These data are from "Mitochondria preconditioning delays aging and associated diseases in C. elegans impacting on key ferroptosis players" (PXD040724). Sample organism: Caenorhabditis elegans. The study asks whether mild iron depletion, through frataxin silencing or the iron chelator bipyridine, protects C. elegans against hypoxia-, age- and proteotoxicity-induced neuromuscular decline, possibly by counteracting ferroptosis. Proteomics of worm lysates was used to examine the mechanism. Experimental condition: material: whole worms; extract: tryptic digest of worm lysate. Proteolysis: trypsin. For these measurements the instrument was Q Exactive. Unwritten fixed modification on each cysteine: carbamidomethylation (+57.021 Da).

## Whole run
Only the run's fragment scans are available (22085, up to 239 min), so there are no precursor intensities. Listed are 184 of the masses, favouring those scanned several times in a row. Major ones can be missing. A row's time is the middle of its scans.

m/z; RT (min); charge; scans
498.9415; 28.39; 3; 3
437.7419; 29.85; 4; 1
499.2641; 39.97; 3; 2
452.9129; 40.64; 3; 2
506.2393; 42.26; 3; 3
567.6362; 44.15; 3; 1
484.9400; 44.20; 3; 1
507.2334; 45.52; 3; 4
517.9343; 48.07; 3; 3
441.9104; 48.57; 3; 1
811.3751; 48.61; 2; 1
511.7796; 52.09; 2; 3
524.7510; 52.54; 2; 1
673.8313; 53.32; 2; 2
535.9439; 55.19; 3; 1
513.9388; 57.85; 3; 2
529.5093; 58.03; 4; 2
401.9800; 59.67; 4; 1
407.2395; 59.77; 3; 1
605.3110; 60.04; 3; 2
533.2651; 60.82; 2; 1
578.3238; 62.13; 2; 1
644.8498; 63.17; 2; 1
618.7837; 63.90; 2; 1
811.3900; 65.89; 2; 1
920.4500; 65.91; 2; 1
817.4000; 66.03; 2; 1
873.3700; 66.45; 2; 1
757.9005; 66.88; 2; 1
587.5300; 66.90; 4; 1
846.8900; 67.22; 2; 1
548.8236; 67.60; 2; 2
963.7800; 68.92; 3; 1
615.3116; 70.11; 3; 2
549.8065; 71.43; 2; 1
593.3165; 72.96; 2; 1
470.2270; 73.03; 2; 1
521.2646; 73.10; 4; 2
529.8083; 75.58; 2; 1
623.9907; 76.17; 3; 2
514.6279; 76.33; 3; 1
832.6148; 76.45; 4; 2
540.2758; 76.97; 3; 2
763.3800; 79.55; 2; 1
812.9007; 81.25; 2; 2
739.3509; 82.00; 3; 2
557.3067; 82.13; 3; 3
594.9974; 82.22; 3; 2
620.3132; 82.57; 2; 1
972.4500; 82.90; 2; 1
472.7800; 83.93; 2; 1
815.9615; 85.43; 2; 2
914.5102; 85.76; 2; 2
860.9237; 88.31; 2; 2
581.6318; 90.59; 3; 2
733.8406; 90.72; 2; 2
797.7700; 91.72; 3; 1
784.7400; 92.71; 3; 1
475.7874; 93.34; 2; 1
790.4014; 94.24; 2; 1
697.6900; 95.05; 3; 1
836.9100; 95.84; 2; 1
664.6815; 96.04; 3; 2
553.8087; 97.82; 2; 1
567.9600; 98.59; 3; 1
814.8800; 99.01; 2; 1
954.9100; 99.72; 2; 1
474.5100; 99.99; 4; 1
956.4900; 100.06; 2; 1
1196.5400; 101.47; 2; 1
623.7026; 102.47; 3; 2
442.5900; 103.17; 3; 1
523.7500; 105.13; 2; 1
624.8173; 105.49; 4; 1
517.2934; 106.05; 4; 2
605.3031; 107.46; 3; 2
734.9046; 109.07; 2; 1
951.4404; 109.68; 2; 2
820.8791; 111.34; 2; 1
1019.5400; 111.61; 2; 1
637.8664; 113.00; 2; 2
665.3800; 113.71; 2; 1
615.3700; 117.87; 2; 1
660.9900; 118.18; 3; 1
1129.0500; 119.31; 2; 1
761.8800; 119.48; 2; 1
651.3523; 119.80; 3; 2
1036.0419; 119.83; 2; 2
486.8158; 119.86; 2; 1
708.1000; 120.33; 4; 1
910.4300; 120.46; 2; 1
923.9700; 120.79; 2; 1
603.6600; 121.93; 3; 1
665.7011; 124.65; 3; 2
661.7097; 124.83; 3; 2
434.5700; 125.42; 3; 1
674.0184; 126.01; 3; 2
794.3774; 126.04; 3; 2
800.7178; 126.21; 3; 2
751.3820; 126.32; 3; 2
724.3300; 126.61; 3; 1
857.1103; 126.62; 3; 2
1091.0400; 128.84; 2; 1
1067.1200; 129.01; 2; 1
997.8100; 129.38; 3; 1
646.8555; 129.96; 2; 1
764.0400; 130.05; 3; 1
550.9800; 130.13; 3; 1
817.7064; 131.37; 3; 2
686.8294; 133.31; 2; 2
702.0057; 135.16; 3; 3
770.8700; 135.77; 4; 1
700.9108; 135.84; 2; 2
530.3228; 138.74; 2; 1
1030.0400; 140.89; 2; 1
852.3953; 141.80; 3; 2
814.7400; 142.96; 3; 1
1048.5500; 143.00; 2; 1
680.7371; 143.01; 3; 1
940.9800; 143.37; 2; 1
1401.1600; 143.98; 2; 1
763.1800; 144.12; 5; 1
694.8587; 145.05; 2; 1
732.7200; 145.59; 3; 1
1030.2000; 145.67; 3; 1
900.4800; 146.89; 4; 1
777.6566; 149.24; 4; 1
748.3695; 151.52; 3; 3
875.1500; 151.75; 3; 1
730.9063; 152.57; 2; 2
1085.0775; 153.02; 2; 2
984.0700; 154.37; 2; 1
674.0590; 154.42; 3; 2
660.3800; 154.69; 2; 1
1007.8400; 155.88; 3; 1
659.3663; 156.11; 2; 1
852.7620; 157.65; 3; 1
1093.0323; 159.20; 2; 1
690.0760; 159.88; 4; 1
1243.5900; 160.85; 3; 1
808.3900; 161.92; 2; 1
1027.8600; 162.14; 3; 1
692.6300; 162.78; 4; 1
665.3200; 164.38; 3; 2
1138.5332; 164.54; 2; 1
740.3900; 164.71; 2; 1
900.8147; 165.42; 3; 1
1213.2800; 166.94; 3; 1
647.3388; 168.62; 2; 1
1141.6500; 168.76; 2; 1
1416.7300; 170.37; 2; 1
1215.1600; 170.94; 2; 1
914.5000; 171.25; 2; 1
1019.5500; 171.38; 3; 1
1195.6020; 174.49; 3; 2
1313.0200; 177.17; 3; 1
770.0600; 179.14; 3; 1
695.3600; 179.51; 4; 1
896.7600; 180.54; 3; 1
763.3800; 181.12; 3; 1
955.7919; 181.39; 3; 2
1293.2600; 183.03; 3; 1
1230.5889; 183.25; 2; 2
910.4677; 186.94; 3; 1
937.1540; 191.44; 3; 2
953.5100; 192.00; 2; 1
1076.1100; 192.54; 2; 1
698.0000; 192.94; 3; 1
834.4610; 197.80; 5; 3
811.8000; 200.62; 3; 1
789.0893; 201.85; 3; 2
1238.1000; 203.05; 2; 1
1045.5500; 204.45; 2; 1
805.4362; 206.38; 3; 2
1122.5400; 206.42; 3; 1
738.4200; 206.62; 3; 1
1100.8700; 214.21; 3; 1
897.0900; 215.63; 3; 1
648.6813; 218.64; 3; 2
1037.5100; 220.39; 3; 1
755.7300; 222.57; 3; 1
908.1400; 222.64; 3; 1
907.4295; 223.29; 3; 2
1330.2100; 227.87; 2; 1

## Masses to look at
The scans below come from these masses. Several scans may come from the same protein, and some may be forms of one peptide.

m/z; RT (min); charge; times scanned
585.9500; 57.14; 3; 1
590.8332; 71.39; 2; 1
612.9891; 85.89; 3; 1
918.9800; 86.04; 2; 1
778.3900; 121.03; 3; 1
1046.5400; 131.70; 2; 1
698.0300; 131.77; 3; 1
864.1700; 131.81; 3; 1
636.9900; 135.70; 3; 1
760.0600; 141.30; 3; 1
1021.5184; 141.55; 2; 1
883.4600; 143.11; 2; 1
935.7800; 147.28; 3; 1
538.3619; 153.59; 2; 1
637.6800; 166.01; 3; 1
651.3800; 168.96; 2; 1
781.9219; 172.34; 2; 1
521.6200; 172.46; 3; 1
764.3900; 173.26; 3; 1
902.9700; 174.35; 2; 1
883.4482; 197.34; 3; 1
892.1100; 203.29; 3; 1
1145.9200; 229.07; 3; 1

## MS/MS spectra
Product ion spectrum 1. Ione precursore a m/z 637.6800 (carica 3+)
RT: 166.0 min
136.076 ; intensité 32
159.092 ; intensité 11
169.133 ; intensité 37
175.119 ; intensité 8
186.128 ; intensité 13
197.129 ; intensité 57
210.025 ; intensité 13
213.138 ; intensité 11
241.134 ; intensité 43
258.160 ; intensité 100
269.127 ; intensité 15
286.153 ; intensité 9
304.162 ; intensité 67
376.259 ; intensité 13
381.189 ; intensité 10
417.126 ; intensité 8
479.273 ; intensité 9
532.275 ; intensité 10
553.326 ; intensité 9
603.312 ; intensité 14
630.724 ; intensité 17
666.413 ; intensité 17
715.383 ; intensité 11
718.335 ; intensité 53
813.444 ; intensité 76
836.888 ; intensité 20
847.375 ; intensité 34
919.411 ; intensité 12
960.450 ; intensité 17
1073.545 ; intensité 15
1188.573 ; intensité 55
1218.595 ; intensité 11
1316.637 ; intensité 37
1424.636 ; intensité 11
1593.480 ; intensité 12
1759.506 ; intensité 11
Top candidate: WVPVIKDIIEDAIDER (confidence 99%)
Source protein: Acetylcholine regulator unc-18 (unc-18, P34815)
Assignments:
159.092	imm W
169.133	internal-VP-CO
175.119	y1
197.129	internal-VP
258.160	a2
286.153	b2
304.162	y2
532.275	y4
603.312	y5
715.383	y12(2+)
718.335	y6
813.444	y14(2+)
847.375	y7
960.450	y8
1073.545	y9
1188.573	y10

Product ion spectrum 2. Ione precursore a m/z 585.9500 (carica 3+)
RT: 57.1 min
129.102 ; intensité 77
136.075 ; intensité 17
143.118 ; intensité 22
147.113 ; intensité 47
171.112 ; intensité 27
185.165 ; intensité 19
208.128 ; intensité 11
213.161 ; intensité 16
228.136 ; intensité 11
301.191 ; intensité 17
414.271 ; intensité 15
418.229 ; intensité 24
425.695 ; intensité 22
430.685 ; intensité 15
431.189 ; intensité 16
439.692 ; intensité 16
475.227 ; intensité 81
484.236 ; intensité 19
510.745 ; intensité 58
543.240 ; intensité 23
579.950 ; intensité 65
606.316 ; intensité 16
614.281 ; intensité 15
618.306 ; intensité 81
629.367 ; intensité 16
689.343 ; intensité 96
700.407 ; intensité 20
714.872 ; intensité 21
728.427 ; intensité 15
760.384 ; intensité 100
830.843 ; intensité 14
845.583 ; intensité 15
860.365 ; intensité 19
Top candidate: EWDHEKAVAAAEEAAK isolated at M+1 (confidence 90%)
Source protein: ATP synthase F(0) complex subunit e, mitochondrial (CELE_R04F11.2, Q21732)
Assignments:
129.102	y1-H2O
143.118	internal-AV-CO
147.113	y1
171.112	internal-AV
418.229	y4
439.692	b7-H2O(2+)
579.950	precursor-NH3(3+)
618.306	y6
689.343	y7
760.384	y8

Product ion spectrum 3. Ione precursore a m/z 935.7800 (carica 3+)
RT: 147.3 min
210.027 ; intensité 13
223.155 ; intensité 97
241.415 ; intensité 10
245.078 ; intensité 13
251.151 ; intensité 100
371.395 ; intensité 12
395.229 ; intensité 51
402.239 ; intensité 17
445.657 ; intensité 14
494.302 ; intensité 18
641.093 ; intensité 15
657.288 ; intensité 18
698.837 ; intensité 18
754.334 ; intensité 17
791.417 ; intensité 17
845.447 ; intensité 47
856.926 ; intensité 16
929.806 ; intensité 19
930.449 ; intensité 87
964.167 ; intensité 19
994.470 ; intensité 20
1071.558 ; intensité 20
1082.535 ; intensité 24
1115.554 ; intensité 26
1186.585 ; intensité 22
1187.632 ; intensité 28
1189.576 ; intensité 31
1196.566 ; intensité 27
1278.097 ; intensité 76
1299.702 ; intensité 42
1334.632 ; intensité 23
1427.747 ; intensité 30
Top candidate: HIYYNGEDEEKQLDTFVETVFTK (confidence 90%)
Source protein: Serine palmitoyltransferase 1 (sptl-1, P91079)
Assignments:
223.155	a2
245.078	internal-ED
251.151	b2
395.229	y3
494.302	y4
1071.558	y9
1186.585	y10
1196.566	y20(2+)
1278.097	y21(2+)
1299.702	y11
1334.632	y22(2+)
1427.747	y12

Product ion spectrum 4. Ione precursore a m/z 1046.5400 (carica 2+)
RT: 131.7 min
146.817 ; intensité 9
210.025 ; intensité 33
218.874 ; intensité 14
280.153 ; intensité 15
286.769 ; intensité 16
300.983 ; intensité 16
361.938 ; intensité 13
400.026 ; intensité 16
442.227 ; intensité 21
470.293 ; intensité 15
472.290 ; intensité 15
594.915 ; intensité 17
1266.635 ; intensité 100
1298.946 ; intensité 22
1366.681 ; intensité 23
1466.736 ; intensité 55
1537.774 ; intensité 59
Top candidate: IAEQIATVCATLGEYPSLR (confidence 90%)
Source protein: Acetylcholine regulator unc-18 (unc-18, P34815)
Assignments:
442.227	b4
472.290	y4
1466.736	y13
1537.774	y14

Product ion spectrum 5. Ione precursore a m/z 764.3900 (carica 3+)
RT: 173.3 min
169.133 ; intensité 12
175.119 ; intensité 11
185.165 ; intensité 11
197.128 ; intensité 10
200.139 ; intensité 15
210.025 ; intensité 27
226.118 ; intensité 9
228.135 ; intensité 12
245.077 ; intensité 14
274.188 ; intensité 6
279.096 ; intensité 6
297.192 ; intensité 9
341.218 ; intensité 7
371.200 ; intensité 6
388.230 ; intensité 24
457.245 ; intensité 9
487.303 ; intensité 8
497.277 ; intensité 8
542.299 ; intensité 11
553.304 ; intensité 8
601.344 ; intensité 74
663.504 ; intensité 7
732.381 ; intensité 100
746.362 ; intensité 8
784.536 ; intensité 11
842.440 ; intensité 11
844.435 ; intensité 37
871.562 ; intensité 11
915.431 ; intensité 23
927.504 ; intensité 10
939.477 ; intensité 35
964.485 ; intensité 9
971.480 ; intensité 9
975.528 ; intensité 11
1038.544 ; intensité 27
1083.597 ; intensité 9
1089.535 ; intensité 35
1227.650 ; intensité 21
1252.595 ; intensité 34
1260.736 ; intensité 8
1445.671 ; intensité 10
Top candidate: unassigned

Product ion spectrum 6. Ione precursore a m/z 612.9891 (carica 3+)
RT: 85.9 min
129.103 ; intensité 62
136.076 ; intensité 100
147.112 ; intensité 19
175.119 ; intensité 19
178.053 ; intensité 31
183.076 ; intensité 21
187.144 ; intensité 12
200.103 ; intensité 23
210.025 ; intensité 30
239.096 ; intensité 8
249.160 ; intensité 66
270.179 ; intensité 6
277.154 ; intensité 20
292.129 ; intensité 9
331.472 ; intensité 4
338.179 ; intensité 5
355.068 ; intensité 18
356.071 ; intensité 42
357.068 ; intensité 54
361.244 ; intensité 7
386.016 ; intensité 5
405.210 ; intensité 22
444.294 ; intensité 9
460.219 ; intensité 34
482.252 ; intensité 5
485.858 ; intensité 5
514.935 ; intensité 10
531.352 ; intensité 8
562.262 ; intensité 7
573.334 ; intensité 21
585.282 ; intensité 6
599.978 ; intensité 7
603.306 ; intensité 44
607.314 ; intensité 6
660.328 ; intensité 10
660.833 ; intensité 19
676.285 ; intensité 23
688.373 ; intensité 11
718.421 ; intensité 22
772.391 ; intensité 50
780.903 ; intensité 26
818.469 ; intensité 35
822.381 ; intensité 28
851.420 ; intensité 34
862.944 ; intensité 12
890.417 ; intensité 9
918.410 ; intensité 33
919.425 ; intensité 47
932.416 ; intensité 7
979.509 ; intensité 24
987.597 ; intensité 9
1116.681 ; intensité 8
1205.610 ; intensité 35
Top candidate: LYQLNPEKYDEAVVR (confidence 99%)
Source protein: Eukaryotic translation initiation factor 3 subunit K (eif-3.K, Q9XUP3)
Assignments:
136.076	imm Y
175.119	y1
249.160	a2
270.179	internal-AVV
277.154	b2
292.129	internal-YQ
405.210	b3
444.294	y4
573.334	y5
603.306	y10(2+)
607.314	precursor-NH3(3+)
660.328	y11(2+)
688.373	y6
772.391	y13-NH3(2+)
780.903	y13(2+)
851.420	y7
979.509	y8
1205.610	y10

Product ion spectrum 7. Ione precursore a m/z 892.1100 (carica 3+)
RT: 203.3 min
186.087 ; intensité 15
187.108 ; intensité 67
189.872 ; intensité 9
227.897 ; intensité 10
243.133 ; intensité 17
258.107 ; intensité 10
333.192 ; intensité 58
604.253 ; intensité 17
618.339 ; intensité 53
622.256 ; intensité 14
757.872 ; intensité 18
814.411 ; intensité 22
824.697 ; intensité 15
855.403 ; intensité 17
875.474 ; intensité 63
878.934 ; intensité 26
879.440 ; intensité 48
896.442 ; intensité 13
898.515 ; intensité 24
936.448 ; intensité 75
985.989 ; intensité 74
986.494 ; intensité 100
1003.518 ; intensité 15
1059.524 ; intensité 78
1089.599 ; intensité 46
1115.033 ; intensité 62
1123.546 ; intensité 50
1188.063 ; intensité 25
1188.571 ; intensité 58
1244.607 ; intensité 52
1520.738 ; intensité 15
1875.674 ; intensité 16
Top candidate: SVLEQFVDEIGEESVDLIEDRPR (confidence 90%)
Source protein: Uncharacterized protein (C10B5.3, O16319)
Assignments:
187.108	b2
243.133	internal-LE
258.107	internal-EQ
757.872	y13(2+)
814.411	y14(2+)
878.934	y15(2+)
879.440	y15(2+) isotope
898.515	y7
936.448	y16(2+)
985.989	y17(2+)
986.494	y17(2+) isotope
1059.524	y18(2+)
1115.033	y19-NH3(2+)
1123.546	y19(2+)
1188.063	y20(2+)
1188.571	y20(2+) isotope
1244.607	y21(2+)

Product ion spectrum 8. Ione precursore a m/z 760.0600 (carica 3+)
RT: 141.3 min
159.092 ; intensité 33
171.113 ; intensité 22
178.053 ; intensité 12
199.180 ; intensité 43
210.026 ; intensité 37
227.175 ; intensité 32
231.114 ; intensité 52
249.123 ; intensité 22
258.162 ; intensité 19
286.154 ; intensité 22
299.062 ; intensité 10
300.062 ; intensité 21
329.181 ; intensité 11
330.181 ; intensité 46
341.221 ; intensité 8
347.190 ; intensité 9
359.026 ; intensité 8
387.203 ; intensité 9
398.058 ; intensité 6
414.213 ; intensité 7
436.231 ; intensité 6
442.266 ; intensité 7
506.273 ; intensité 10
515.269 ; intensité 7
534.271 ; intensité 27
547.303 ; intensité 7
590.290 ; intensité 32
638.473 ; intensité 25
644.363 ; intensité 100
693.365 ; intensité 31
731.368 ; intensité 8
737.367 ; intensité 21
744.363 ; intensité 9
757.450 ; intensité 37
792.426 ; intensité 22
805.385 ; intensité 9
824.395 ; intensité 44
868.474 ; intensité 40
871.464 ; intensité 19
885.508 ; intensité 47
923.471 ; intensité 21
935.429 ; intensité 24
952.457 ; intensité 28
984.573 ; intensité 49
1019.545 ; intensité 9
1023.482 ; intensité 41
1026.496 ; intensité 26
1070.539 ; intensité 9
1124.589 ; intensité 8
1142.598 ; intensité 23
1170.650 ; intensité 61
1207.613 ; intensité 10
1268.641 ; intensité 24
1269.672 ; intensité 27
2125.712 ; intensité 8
Top candidate: LLGGASDKEVTALAQSFGWEAK (confidence 99%)
Source protein: Eukaryotic translation initiation factor 3 subunit K (eif-3.K, Q9XUP3)
Assignments:
159.092	imm W
199.180	a2
227.175	b2
329.181	y3-H2O
341.221	b4
347.190	y3
436.231	b9(2+)
515.269	y4-H2O
590.290	y5
737.367	y6
824.395	y7
871.464	b9
935.429	y8-NH3
952.457	y8
1023.482	y9
1026.496	y20(2+)
1124.589	b12-H2O
1142.598	b12
1207.613	y11

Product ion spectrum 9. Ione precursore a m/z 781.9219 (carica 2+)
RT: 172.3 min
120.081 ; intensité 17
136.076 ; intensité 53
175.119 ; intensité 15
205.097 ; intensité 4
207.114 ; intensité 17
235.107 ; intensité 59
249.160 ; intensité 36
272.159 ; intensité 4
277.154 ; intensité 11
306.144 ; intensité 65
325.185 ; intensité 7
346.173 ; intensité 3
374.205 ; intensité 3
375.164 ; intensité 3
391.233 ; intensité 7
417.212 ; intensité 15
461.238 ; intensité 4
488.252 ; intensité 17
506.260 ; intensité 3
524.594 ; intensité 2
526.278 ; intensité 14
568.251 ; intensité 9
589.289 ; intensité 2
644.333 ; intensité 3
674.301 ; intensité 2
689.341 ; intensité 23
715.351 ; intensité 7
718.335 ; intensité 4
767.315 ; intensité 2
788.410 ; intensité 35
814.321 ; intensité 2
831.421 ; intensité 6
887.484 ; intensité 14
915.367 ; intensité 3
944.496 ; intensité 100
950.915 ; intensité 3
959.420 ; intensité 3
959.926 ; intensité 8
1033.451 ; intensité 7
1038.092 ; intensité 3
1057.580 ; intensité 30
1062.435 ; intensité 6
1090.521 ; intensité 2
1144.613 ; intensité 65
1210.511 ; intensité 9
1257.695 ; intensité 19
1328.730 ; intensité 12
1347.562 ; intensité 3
Top candidate: YAALSLGVVYGFFR (confidence 99%)
Source protein: ATP synthase F(0) complex subunit e, mitochondrial (CELE_R04F11.2, Q21732)
Assignments:
120.081	imm F
136.076	imm Y
175.119	y1
205.097	internal-GF
207.114	a2
235.107	b2
272.159	internal-ALS
306.144	b3
488.252	b5-H2O
506.260	b5
526.278	y4
689.341	y5
788.410	y6
887.484	y7
944.496	y8
1057.580	y9
1144.613	y10
1257.695	y11
1328.730	y12

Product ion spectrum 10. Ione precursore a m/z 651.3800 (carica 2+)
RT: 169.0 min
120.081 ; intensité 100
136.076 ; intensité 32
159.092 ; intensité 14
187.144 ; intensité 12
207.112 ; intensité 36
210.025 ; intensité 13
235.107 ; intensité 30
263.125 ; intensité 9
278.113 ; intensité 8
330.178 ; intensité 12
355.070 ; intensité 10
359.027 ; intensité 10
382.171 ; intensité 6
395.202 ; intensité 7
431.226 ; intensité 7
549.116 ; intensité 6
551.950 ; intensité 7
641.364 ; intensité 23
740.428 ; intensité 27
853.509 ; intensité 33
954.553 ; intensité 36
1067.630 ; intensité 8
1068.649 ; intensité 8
Top candidate: FSLTLVAFYLK (confidence 99%)
Source protein: CUB_2 domain-containing protein (irg-8, H2L0Q1)
Assignments:
120.081	imm F
136.076	imm Y
207.112	a2
235.107	b2
330.178	b3-H2O
382.171	internal-AFY
431.226	b4-H2O
641.364	y5
740.428	y6
853.509	y7
954.553	y8
1067.630	y9

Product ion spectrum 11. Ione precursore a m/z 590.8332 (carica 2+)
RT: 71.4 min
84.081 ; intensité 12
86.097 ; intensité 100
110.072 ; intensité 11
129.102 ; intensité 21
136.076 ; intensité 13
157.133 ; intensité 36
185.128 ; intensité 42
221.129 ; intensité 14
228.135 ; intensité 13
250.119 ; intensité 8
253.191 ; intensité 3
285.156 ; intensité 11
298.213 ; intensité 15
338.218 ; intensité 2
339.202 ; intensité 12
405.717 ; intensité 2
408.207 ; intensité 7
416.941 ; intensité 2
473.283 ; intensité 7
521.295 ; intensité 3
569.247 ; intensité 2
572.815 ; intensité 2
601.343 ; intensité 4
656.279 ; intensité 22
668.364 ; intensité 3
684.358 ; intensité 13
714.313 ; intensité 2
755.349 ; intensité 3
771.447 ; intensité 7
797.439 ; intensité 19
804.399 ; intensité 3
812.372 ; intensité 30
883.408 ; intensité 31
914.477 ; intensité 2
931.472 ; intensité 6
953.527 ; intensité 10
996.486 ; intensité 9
Top candidate: LNGVIYISSSK (confidence 99%)
Source protein: CUB_2 domain-containing protein (irg-8, H2L0Q1)
Assignments:
84.081	imm K-NH3
86.097	imm L/I
129.102	y1-H2O
136.076	imm Y
228.135	b2
285.156	b3
408.207	y4
521.295	y5
684.358	y6
797.439	y7
953.527	y9
Probable second peptide in the scan: AIIAGVSCYAR (2+), giving b2 185.128, b3 298.213, y4 569.247, y5 656.279, y6 755.349, y7 812.372, y8 883.408

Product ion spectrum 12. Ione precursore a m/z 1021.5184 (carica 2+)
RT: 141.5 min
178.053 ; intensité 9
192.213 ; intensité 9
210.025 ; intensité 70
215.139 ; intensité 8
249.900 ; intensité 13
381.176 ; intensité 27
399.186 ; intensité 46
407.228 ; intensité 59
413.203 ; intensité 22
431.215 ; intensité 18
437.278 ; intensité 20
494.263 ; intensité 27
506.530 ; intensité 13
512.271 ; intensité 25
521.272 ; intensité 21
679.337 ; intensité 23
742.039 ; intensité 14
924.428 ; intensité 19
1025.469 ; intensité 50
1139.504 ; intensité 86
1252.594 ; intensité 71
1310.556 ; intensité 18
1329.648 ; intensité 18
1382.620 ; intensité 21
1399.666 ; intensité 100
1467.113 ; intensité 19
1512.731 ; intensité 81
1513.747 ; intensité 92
Top candidate: VDTTILFLNTNMGTNPYK (confidence 99%)
Source protein: CUB_2 domain-containing protein (irg-8, H2L0Q1)
Assignments:
215.139	internal-TI
399.186	b4-H2O
407.228	y3
431.215	internal-DTTI
512.271	b5-H2O
521.272	y4
679.337	y6
924.428	y8
1025.469	y9
1139.504	y10
1252.594	y11
1382.620	y12-NH3
1399.666	y12
1512.731	y13
1513.747	y13 isotope

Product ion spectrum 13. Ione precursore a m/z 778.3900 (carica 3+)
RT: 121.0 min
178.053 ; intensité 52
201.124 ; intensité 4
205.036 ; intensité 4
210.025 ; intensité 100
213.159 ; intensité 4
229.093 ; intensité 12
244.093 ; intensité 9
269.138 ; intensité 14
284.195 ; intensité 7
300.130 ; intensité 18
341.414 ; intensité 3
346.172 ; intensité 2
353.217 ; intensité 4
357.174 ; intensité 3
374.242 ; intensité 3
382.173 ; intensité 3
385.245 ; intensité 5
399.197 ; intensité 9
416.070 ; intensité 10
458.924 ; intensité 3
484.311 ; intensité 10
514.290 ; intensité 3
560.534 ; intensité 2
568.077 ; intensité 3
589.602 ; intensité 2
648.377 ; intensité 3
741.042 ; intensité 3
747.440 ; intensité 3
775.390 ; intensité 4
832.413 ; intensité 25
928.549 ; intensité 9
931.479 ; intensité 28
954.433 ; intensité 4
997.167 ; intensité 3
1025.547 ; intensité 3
Top candidate: unassigned

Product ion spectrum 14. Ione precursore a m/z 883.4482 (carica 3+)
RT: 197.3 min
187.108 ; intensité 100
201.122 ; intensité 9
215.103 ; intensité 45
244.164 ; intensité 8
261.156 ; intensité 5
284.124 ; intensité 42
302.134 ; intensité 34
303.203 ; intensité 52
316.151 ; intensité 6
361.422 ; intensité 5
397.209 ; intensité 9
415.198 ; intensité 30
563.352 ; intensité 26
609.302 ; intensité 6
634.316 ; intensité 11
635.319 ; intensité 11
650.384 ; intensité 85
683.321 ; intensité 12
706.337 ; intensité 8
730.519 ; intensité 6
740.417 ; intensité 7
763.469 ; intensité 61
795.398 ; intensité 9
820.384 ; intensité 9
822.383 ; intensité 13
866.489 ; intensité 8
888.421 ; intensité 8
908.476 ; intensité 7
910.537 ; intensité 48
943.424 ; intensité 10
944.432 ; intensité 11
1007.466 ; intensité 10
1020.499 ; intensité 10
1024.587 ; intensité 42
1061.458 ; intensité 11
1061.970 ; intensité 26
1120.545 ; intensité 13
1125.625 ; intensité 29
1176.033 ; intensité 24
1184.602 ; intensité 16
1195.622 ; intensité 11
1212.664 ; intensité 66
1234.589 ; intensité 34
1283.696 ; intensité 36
Top candidate: DVSIDGEKYLNMASTNFLSFIGVK (confidence 99%)
Source protein: Serine palmitoyltransferase 1 (sptl-1, P91079)
Assignments:
187.108	a2
201.122	internal-SI
215.103	b2
284.124	b3-H2O
302.134	b3
303.203	y3
316.151	internal-SID
397.209	b4-H2O
563.352	y5
650.384	y6
683.321	b12(2+)
763.469	y7
910.537	y8
943.424	b17(2+)
1007.466	b9
1024.587	y9
1120.545	b10
1125.625	y10
1195.622	y11-NH3
1212.664	y11
1234.589	b11
1283.696	y12

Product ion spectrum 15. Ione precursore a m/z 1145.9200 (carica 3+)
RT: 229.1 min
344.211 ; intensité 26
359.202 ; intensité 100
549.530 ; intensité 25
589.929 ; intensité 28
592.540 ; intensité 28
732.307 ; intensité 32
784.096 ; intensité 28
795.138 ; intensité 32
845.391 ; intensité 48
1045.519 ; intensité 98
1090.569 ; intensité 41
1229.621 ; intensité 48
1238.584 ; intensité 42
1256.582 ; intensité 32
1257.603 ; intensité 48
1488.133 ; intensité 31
Top candidate: LSGLGYCFSASLPPLLATAASEAISIIDEEPSR (confidence 60%); alternatively none of these (confidence 40%)
Source protein: Serine palmitoyltransferase 1 (sptl-1, P91079), if the peptide is right
Assignments:
359.202	y3
732.307	y6
845.391	y7
1045.519	y9
1090.569	y21(2+)
1229.621	y11
1238.584	b12-H2O
1256.582	b12

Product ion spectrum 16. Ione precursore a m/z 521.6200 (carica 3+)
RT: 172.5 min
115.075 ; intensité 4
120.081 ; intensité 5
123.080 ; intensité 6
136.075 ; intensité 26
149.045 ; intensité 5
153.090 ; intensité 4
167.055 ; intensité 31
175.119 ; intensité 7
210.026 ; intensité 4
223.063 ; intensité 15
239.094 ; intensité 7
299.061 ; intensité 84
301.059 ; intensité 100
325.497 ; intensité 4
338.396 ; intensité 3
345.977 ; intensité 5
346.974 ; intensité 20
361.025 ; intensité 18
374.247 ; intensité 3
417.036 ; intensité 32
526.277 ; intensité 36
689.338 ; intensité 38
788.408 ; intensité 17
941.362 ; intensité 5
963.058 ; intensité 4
Same neutral mass as scan 9, at another charge and at about the same time. Recurring here: that scan's y1, y4, y5 and y6.
Top candidate: YAALSLGVVYGFFR (confidence 90%)
Source protein: ATP synthase F(0) complex subunit e, mitochondrial (CELE_R04F11.2, Q21732)
Assignments:
120.081	imm F
136.075	imm Y
175.119	y1
526.277	y4
689.338	y5
788.408	y6

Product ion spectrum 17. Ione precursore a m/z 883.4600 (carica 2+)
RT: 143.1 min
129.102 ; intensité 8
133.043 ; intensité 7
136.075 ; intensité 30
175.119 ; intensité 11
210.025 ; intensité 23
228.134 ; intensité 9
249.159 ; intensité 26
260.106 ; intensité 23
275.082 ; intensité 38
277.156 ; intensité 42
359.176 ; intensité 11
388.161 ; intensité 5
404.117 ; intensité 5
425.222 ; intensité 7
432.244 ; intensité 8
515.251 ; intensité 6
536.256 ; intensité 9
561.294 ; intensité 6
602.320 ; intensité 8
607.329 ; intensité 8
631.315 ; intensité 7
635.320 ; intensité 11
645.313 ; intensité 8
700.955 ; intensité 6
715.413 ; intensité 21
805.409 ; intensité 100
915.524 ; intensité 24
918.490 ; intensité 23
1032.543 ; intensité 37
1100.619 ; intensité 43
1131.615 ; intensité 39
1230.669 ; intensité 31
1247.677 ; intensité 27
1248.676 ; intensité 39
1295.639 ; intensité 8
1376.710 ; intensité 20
Top candidate: YLMQVVNIPFEEGVK (confidence 99%)
Source protein: ATP synthase F(0) complex subunit e, mitochondrial (CELE_R04F11.2, Q21732)
Assignments:
129.102	y1-H2O
136.075	imm Y
228.134	internal-QV
249.159	a2
260.106	internal-MQ
277.156	b2
359.176	internal-MQV
432.244	y4
536.256	b4
561.294	y5
607.329	y11-NH3(2+)
635.320	b5
805.409	y7
918.490	y8
1032.543	y9
1131.615	y10
1230.669	y11

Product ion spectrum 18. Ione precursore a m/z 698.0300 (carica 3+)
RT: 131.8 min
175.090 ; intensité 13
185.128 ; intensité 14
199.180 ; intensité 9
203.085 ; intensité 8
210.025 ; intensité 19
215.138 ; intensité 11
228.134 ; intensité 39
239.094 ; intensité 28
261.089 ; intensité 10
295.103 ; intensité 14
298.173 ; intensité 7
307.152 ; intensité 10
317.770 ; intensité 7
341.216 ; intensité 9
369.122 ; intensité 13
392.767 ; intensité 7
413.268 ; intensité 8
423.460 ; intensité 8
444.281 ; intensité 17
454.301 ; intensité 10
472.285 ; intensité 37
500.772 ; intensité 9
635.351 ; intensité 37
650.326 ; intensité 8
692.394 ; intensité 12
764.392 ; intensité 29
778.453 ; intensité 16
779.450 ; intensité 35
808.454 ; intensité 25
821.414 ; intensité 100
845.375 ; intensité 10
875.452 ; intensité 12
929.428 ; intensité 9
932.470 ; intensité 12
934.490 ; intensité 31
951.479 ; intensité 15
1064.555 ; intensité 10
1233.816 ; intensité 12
Top candidate: IAEQIATVCATLGEYPSLR (confidence 90%)
Source protein: Acetylcholine regulator unc-18 (unc-18, P34815)
Assignments:
185.128	b2
215.138	internal-TL
228.134	y4-NH3(2+)
298.173	internal-PSL
472.285	y4
635.351	y5
764.392	y6
808.454	b8-H2O
821.414	y7
934.490	y8

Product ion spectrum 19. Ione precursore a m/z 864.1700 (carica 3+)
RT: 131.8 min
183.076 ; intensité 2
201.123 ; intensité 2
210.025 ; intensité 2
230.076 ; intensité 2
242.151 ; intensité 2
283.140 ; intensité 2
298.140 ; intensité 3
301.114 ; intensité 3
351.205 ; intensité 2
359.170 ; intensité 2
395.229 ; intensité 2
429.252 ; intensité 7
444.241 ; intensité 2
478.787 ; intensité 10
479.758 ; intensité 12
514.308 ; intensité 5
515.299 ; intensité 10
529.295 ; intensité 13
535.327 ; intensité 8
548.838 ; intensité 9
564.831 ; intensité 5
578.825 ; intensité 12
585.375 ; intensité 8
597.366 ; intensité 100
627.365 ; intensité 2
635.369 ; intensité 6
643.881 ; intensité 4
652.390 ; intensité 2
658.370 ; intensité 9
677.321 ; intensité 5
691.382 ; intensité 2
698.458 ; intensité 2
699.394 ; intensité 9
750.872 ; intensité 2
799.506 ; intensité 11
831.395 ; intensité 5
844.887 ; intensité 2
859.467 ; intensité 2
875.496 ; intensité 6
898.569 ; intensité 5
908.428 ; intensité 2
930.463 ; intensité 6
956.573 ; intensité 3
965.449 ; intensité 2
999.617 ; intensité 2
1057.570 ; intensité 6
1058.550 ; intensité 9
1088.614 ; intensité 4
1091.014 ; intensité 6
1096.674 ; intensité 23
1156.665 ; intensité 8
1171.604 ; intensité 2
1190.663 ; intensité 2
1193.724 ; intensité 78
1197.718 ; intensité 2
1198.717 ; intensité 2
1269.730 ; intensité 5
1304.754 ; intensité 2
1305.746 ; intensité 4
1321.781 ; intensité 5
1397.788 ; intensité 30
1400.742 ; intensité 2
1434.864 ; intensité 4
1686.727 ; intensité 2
Top candidate: (ac)-SAPLKHPNAVVLQPPTVTISPLIR (confidence 99%)
Source protein: ATP synthase F(0) complex subunit e, mitochondrial (CELE_R04F11.2, Q21732)
Assignments:
183.076	b2-H2O
201.123	internal-TV
242.151	internal-LQ
283.140	internal-PNA
298.140	b3
395.229	internal-PPTV
444.241	b8(2+)
479.758	b9(2+)
529.295	b10(2+)
548.838	y10(2+)
578.825	b11(2+)
585.375	y5
597.366	y11(2+)
635.369	b12(2+)
652.390	y12-H2O(2+)
658.370	b6-H2O
698.458	y6
699.394	b13(2+)
799.506	y7
898.569	y8
999.617	y9
1057.570	b10
1096.674	y10
1193.724	y11
1269.730	b12
1304.754	y12-NH3
1321.781	y12
1397.788	b13
1434.864	y13

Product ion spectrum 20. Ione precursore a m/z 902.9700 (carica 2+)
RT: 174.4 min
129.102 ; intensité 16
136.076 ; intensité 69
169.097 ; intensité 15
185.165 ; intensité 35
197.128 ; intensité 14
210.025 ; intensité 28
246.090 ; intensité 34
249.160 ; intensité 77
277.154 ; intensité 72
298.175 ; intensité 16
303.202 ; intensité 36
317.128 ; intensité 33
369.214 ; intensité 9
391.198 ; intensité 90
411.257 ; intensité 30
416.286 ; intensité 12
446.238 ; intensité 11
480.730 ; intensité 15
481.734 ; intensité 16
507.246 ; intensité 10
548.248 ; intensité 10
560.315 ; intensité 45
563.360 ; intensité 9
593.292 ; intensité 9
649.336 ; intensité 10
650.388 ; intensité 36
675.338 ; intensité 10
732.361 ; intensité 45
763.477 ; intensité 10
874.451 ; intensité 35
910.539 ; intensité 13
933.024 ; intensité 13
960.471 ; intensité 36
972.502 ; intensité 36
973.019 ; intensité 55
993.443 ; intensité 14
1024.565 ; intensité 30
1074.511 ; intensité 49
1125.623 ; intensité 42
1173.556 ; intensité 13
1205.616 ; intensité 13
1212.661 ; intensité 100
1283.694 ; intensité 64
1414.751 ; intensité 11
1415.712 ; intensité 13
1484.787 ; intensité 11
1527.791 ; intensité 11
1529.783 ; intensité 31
Against scan 14, this peptide measures about 843.40 Da lighter. Shared peaks include that scan's y3, y5, y6, y7, y8, y10, y11 and y12. Shifted by that mass: scan 14's b10 to 277.154 (b2 here), b11 to 391.198 (b3 here).
Top candidate: YLNMASTNFLSFIGVK (confidence 99%)
Source protein: Serine palmitoyltransferase 1 (sptl-1, P91079)
Assignments:
129.102	y1-H2O
136.076	imm Y
246.090	internal-NM
249.160	a2
277.154	b2
303.202	y3
317.128	internal-NMA
391.198	b3
416.286	y4
563.360	y5
650.388	y6
763.477	y7
910.539	y8
1125.623	y10
1212.661	y11
1283.694	y12
1414.751	y13

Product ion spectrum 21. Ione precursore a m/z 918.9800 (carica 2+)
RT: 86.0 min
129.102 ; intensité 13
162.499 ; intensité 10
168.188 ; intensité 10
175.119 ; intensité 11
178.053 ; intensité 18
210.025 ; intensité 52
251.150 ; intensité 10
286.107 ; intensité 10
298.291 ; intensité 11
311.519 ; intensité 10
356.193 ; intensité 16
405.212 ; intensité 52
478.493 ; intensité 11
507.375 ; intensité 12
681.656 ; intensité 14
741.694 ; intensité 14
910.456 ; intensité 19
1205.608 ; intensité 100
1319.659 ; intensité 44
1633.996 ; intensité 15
Same neutral mass as scan 6, at another charge and at about the same time. The peaks in common include that scan's b3, y1 and y10.
Top candidate: LYQLNPEKYDEAVVR (confidence 90%)
Source protein: Eukaryotic translation initiation factor 3 subunit K (eif-3.K, Q9XUP3)
Assignments:
175.119	y1
356.193	internal-QLN
405.212	b3
910.456	precursor-NH3(2+)
1205.608	y10
1319.659	y11

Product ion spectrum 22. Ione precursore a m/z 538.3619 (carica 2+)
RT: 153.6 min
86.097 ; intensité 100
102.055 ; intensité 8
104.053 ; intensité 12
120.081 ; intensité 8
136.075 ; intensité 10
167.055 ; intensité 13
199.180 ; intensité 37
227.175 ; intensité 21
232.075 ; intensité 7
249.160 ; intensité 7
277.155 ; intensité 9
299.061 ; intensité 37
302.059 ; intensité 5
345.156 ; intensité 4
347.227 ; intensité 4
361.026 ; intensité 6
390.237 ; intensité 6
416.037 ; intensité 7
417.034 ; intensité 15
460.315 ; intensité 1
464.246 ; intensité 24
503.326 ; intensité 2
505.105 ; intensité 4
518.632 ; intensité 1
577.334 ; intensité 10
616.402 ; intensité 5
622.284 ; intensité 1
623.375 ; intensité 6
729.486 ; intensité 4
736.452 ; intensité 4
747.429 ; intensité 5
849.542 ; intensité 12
Top candidate: LILLYILSK (confidence 99%)
Source protein: Acetylcholine regulator unc-18 (unc-18, P34815)
Assignments:
86.097	imm L/I
136.075	imm Y
199.180	a2
227.175	b2
249.160	internal-LY-CO
277.155	internal-LY
347.227	y3
390.237	internal-LLY
460.315	y4
616.402	b5
623.375	y5
729.486	b6
736.452	y6
849.542	y7

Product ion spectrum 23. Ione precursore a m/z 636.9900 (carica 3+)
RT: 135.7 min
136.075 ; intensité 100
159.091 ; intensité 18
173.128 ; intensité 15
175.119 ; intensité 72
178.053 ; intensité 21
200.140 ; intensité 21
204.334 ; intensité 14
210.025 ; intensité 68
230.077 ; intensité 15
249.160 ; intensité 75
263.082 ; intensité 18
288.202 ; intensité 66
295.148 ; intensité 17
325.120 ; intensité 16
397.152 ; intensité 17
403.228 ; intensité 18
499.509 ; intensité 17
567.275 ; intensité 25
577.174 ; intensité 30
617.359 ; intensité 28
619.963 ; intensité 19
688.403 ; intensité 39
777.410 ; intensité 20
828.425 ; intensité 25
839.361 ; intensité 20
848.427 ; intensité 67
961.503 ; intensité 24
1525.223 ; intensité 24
Top candidate: no peptide assigned

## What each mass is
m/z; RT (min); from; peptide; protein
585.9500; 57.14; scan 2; EWDHEKAVAAAEEAAK isolated at M+1; ATP synthase F(0) complex subunit e, mitochondrial (Q21732)
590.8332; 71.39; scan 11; LNGVIYISSSK; irg-8
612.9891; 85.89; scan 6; LYQLNPEKYDEAVVR; eif-3.K
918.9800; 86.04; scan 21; LYQLNPEKYDEAVVR; eif-3.K
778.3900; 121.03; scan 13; unlabelled; -
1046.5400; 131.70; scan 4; IAEQIATVCATLGEYPSLR; unc-18
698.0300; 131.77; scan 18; IAEQIATVCATLGEYPSLR; unc-18
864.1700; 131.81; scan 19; (ac)-SAPLKHPNAVVLQPPTVTISPLIR; ATP synthase F(0) complex subunit e, mitochondrial (Q21732)
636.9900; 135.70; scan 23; unlabelled; -
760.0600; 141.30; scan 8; LLGGASDKEVTALAQSFGWEAK; eif-3.K
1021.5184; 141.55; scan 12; VDTTILFLNTNMGTNPYK; irg-8
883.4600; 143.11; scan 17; YLMQVVNIPFEEGVK; ATP synthase F(0) complex subunit e, mitochondrial (Q21732)
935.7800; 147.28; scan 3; HIYYNGEDEEKQLDTFVETVFTK; sptl-1
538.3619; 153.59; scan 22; LILLYILSK; unc-18
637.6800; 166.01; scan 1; WVPVIKDIIEDAIDER; unc-18
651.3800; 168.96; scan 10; FSLTLVAFYLK; irg-8
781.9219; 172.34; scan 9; YAALSLGVVYGFFR; ATP synthase F(0) complex subunit e, mitochondrial (Q21732)
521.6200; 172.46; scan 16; YAALSLGVVYGFFR; ATP synthase F(0) complex subunit e, mitochondrial (Q21732)
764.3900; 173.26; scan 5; unlabelled; -
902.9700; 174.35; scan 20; YLNMASTNFLSFIGVK; sptl-1
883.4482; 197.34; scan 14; DVSIDGEKYLNMASTNFLSFIGVK; sptl-1
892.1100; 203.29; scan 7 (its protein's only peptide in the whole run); SVLEQFVDEIGEESVDLIEDRPR; C10B5.3 (rests on one peptide)
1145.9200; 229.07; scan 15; LSGLGYCFSASLPPLLATAASEAISIIDEEPSR (uncertain); sptl-1, if the peptide is right

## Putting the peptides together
- Scans 1, 4, 18 and 22: 3 peptides of Acetylcholine regulator unc-18 (unc-18, P34815). These scans cover residues 170-188, 406-414 and 477-492 of its 591 residues.
- Scans 2, 9, 16, 17 and 19: 4 peptides of ATP synthase F(0) complex subunit e, mitochondrial (CELE_R04F11.2, Q21732). These scans cover residues 2-25, 29-42, 55-70 and 82-96 of its 107 residues.
- Scans 3, 14 and 20: 3 peptides of Serine palmitoyltransferase 1 (sptl-1, P91079). These scans cover residues 80-103 and 386-408 of its 458 residues. Scan 15 may belong here too.
- Scans 6, 8 and 21: 2 peptides of Eukaryotic translation initiation factor 3 subunit K (eif-3.K, Q9XUP3). These scans cover residues 52-66 and 177-198 of its 240 residues.
- Scans 10, 11 and 12: 3 peptides of CUB_2 domain-containing protein (irg-8, H2L0Q1). These scans cover residues 110-120, 146-163 and 216-226 of its 386 residues.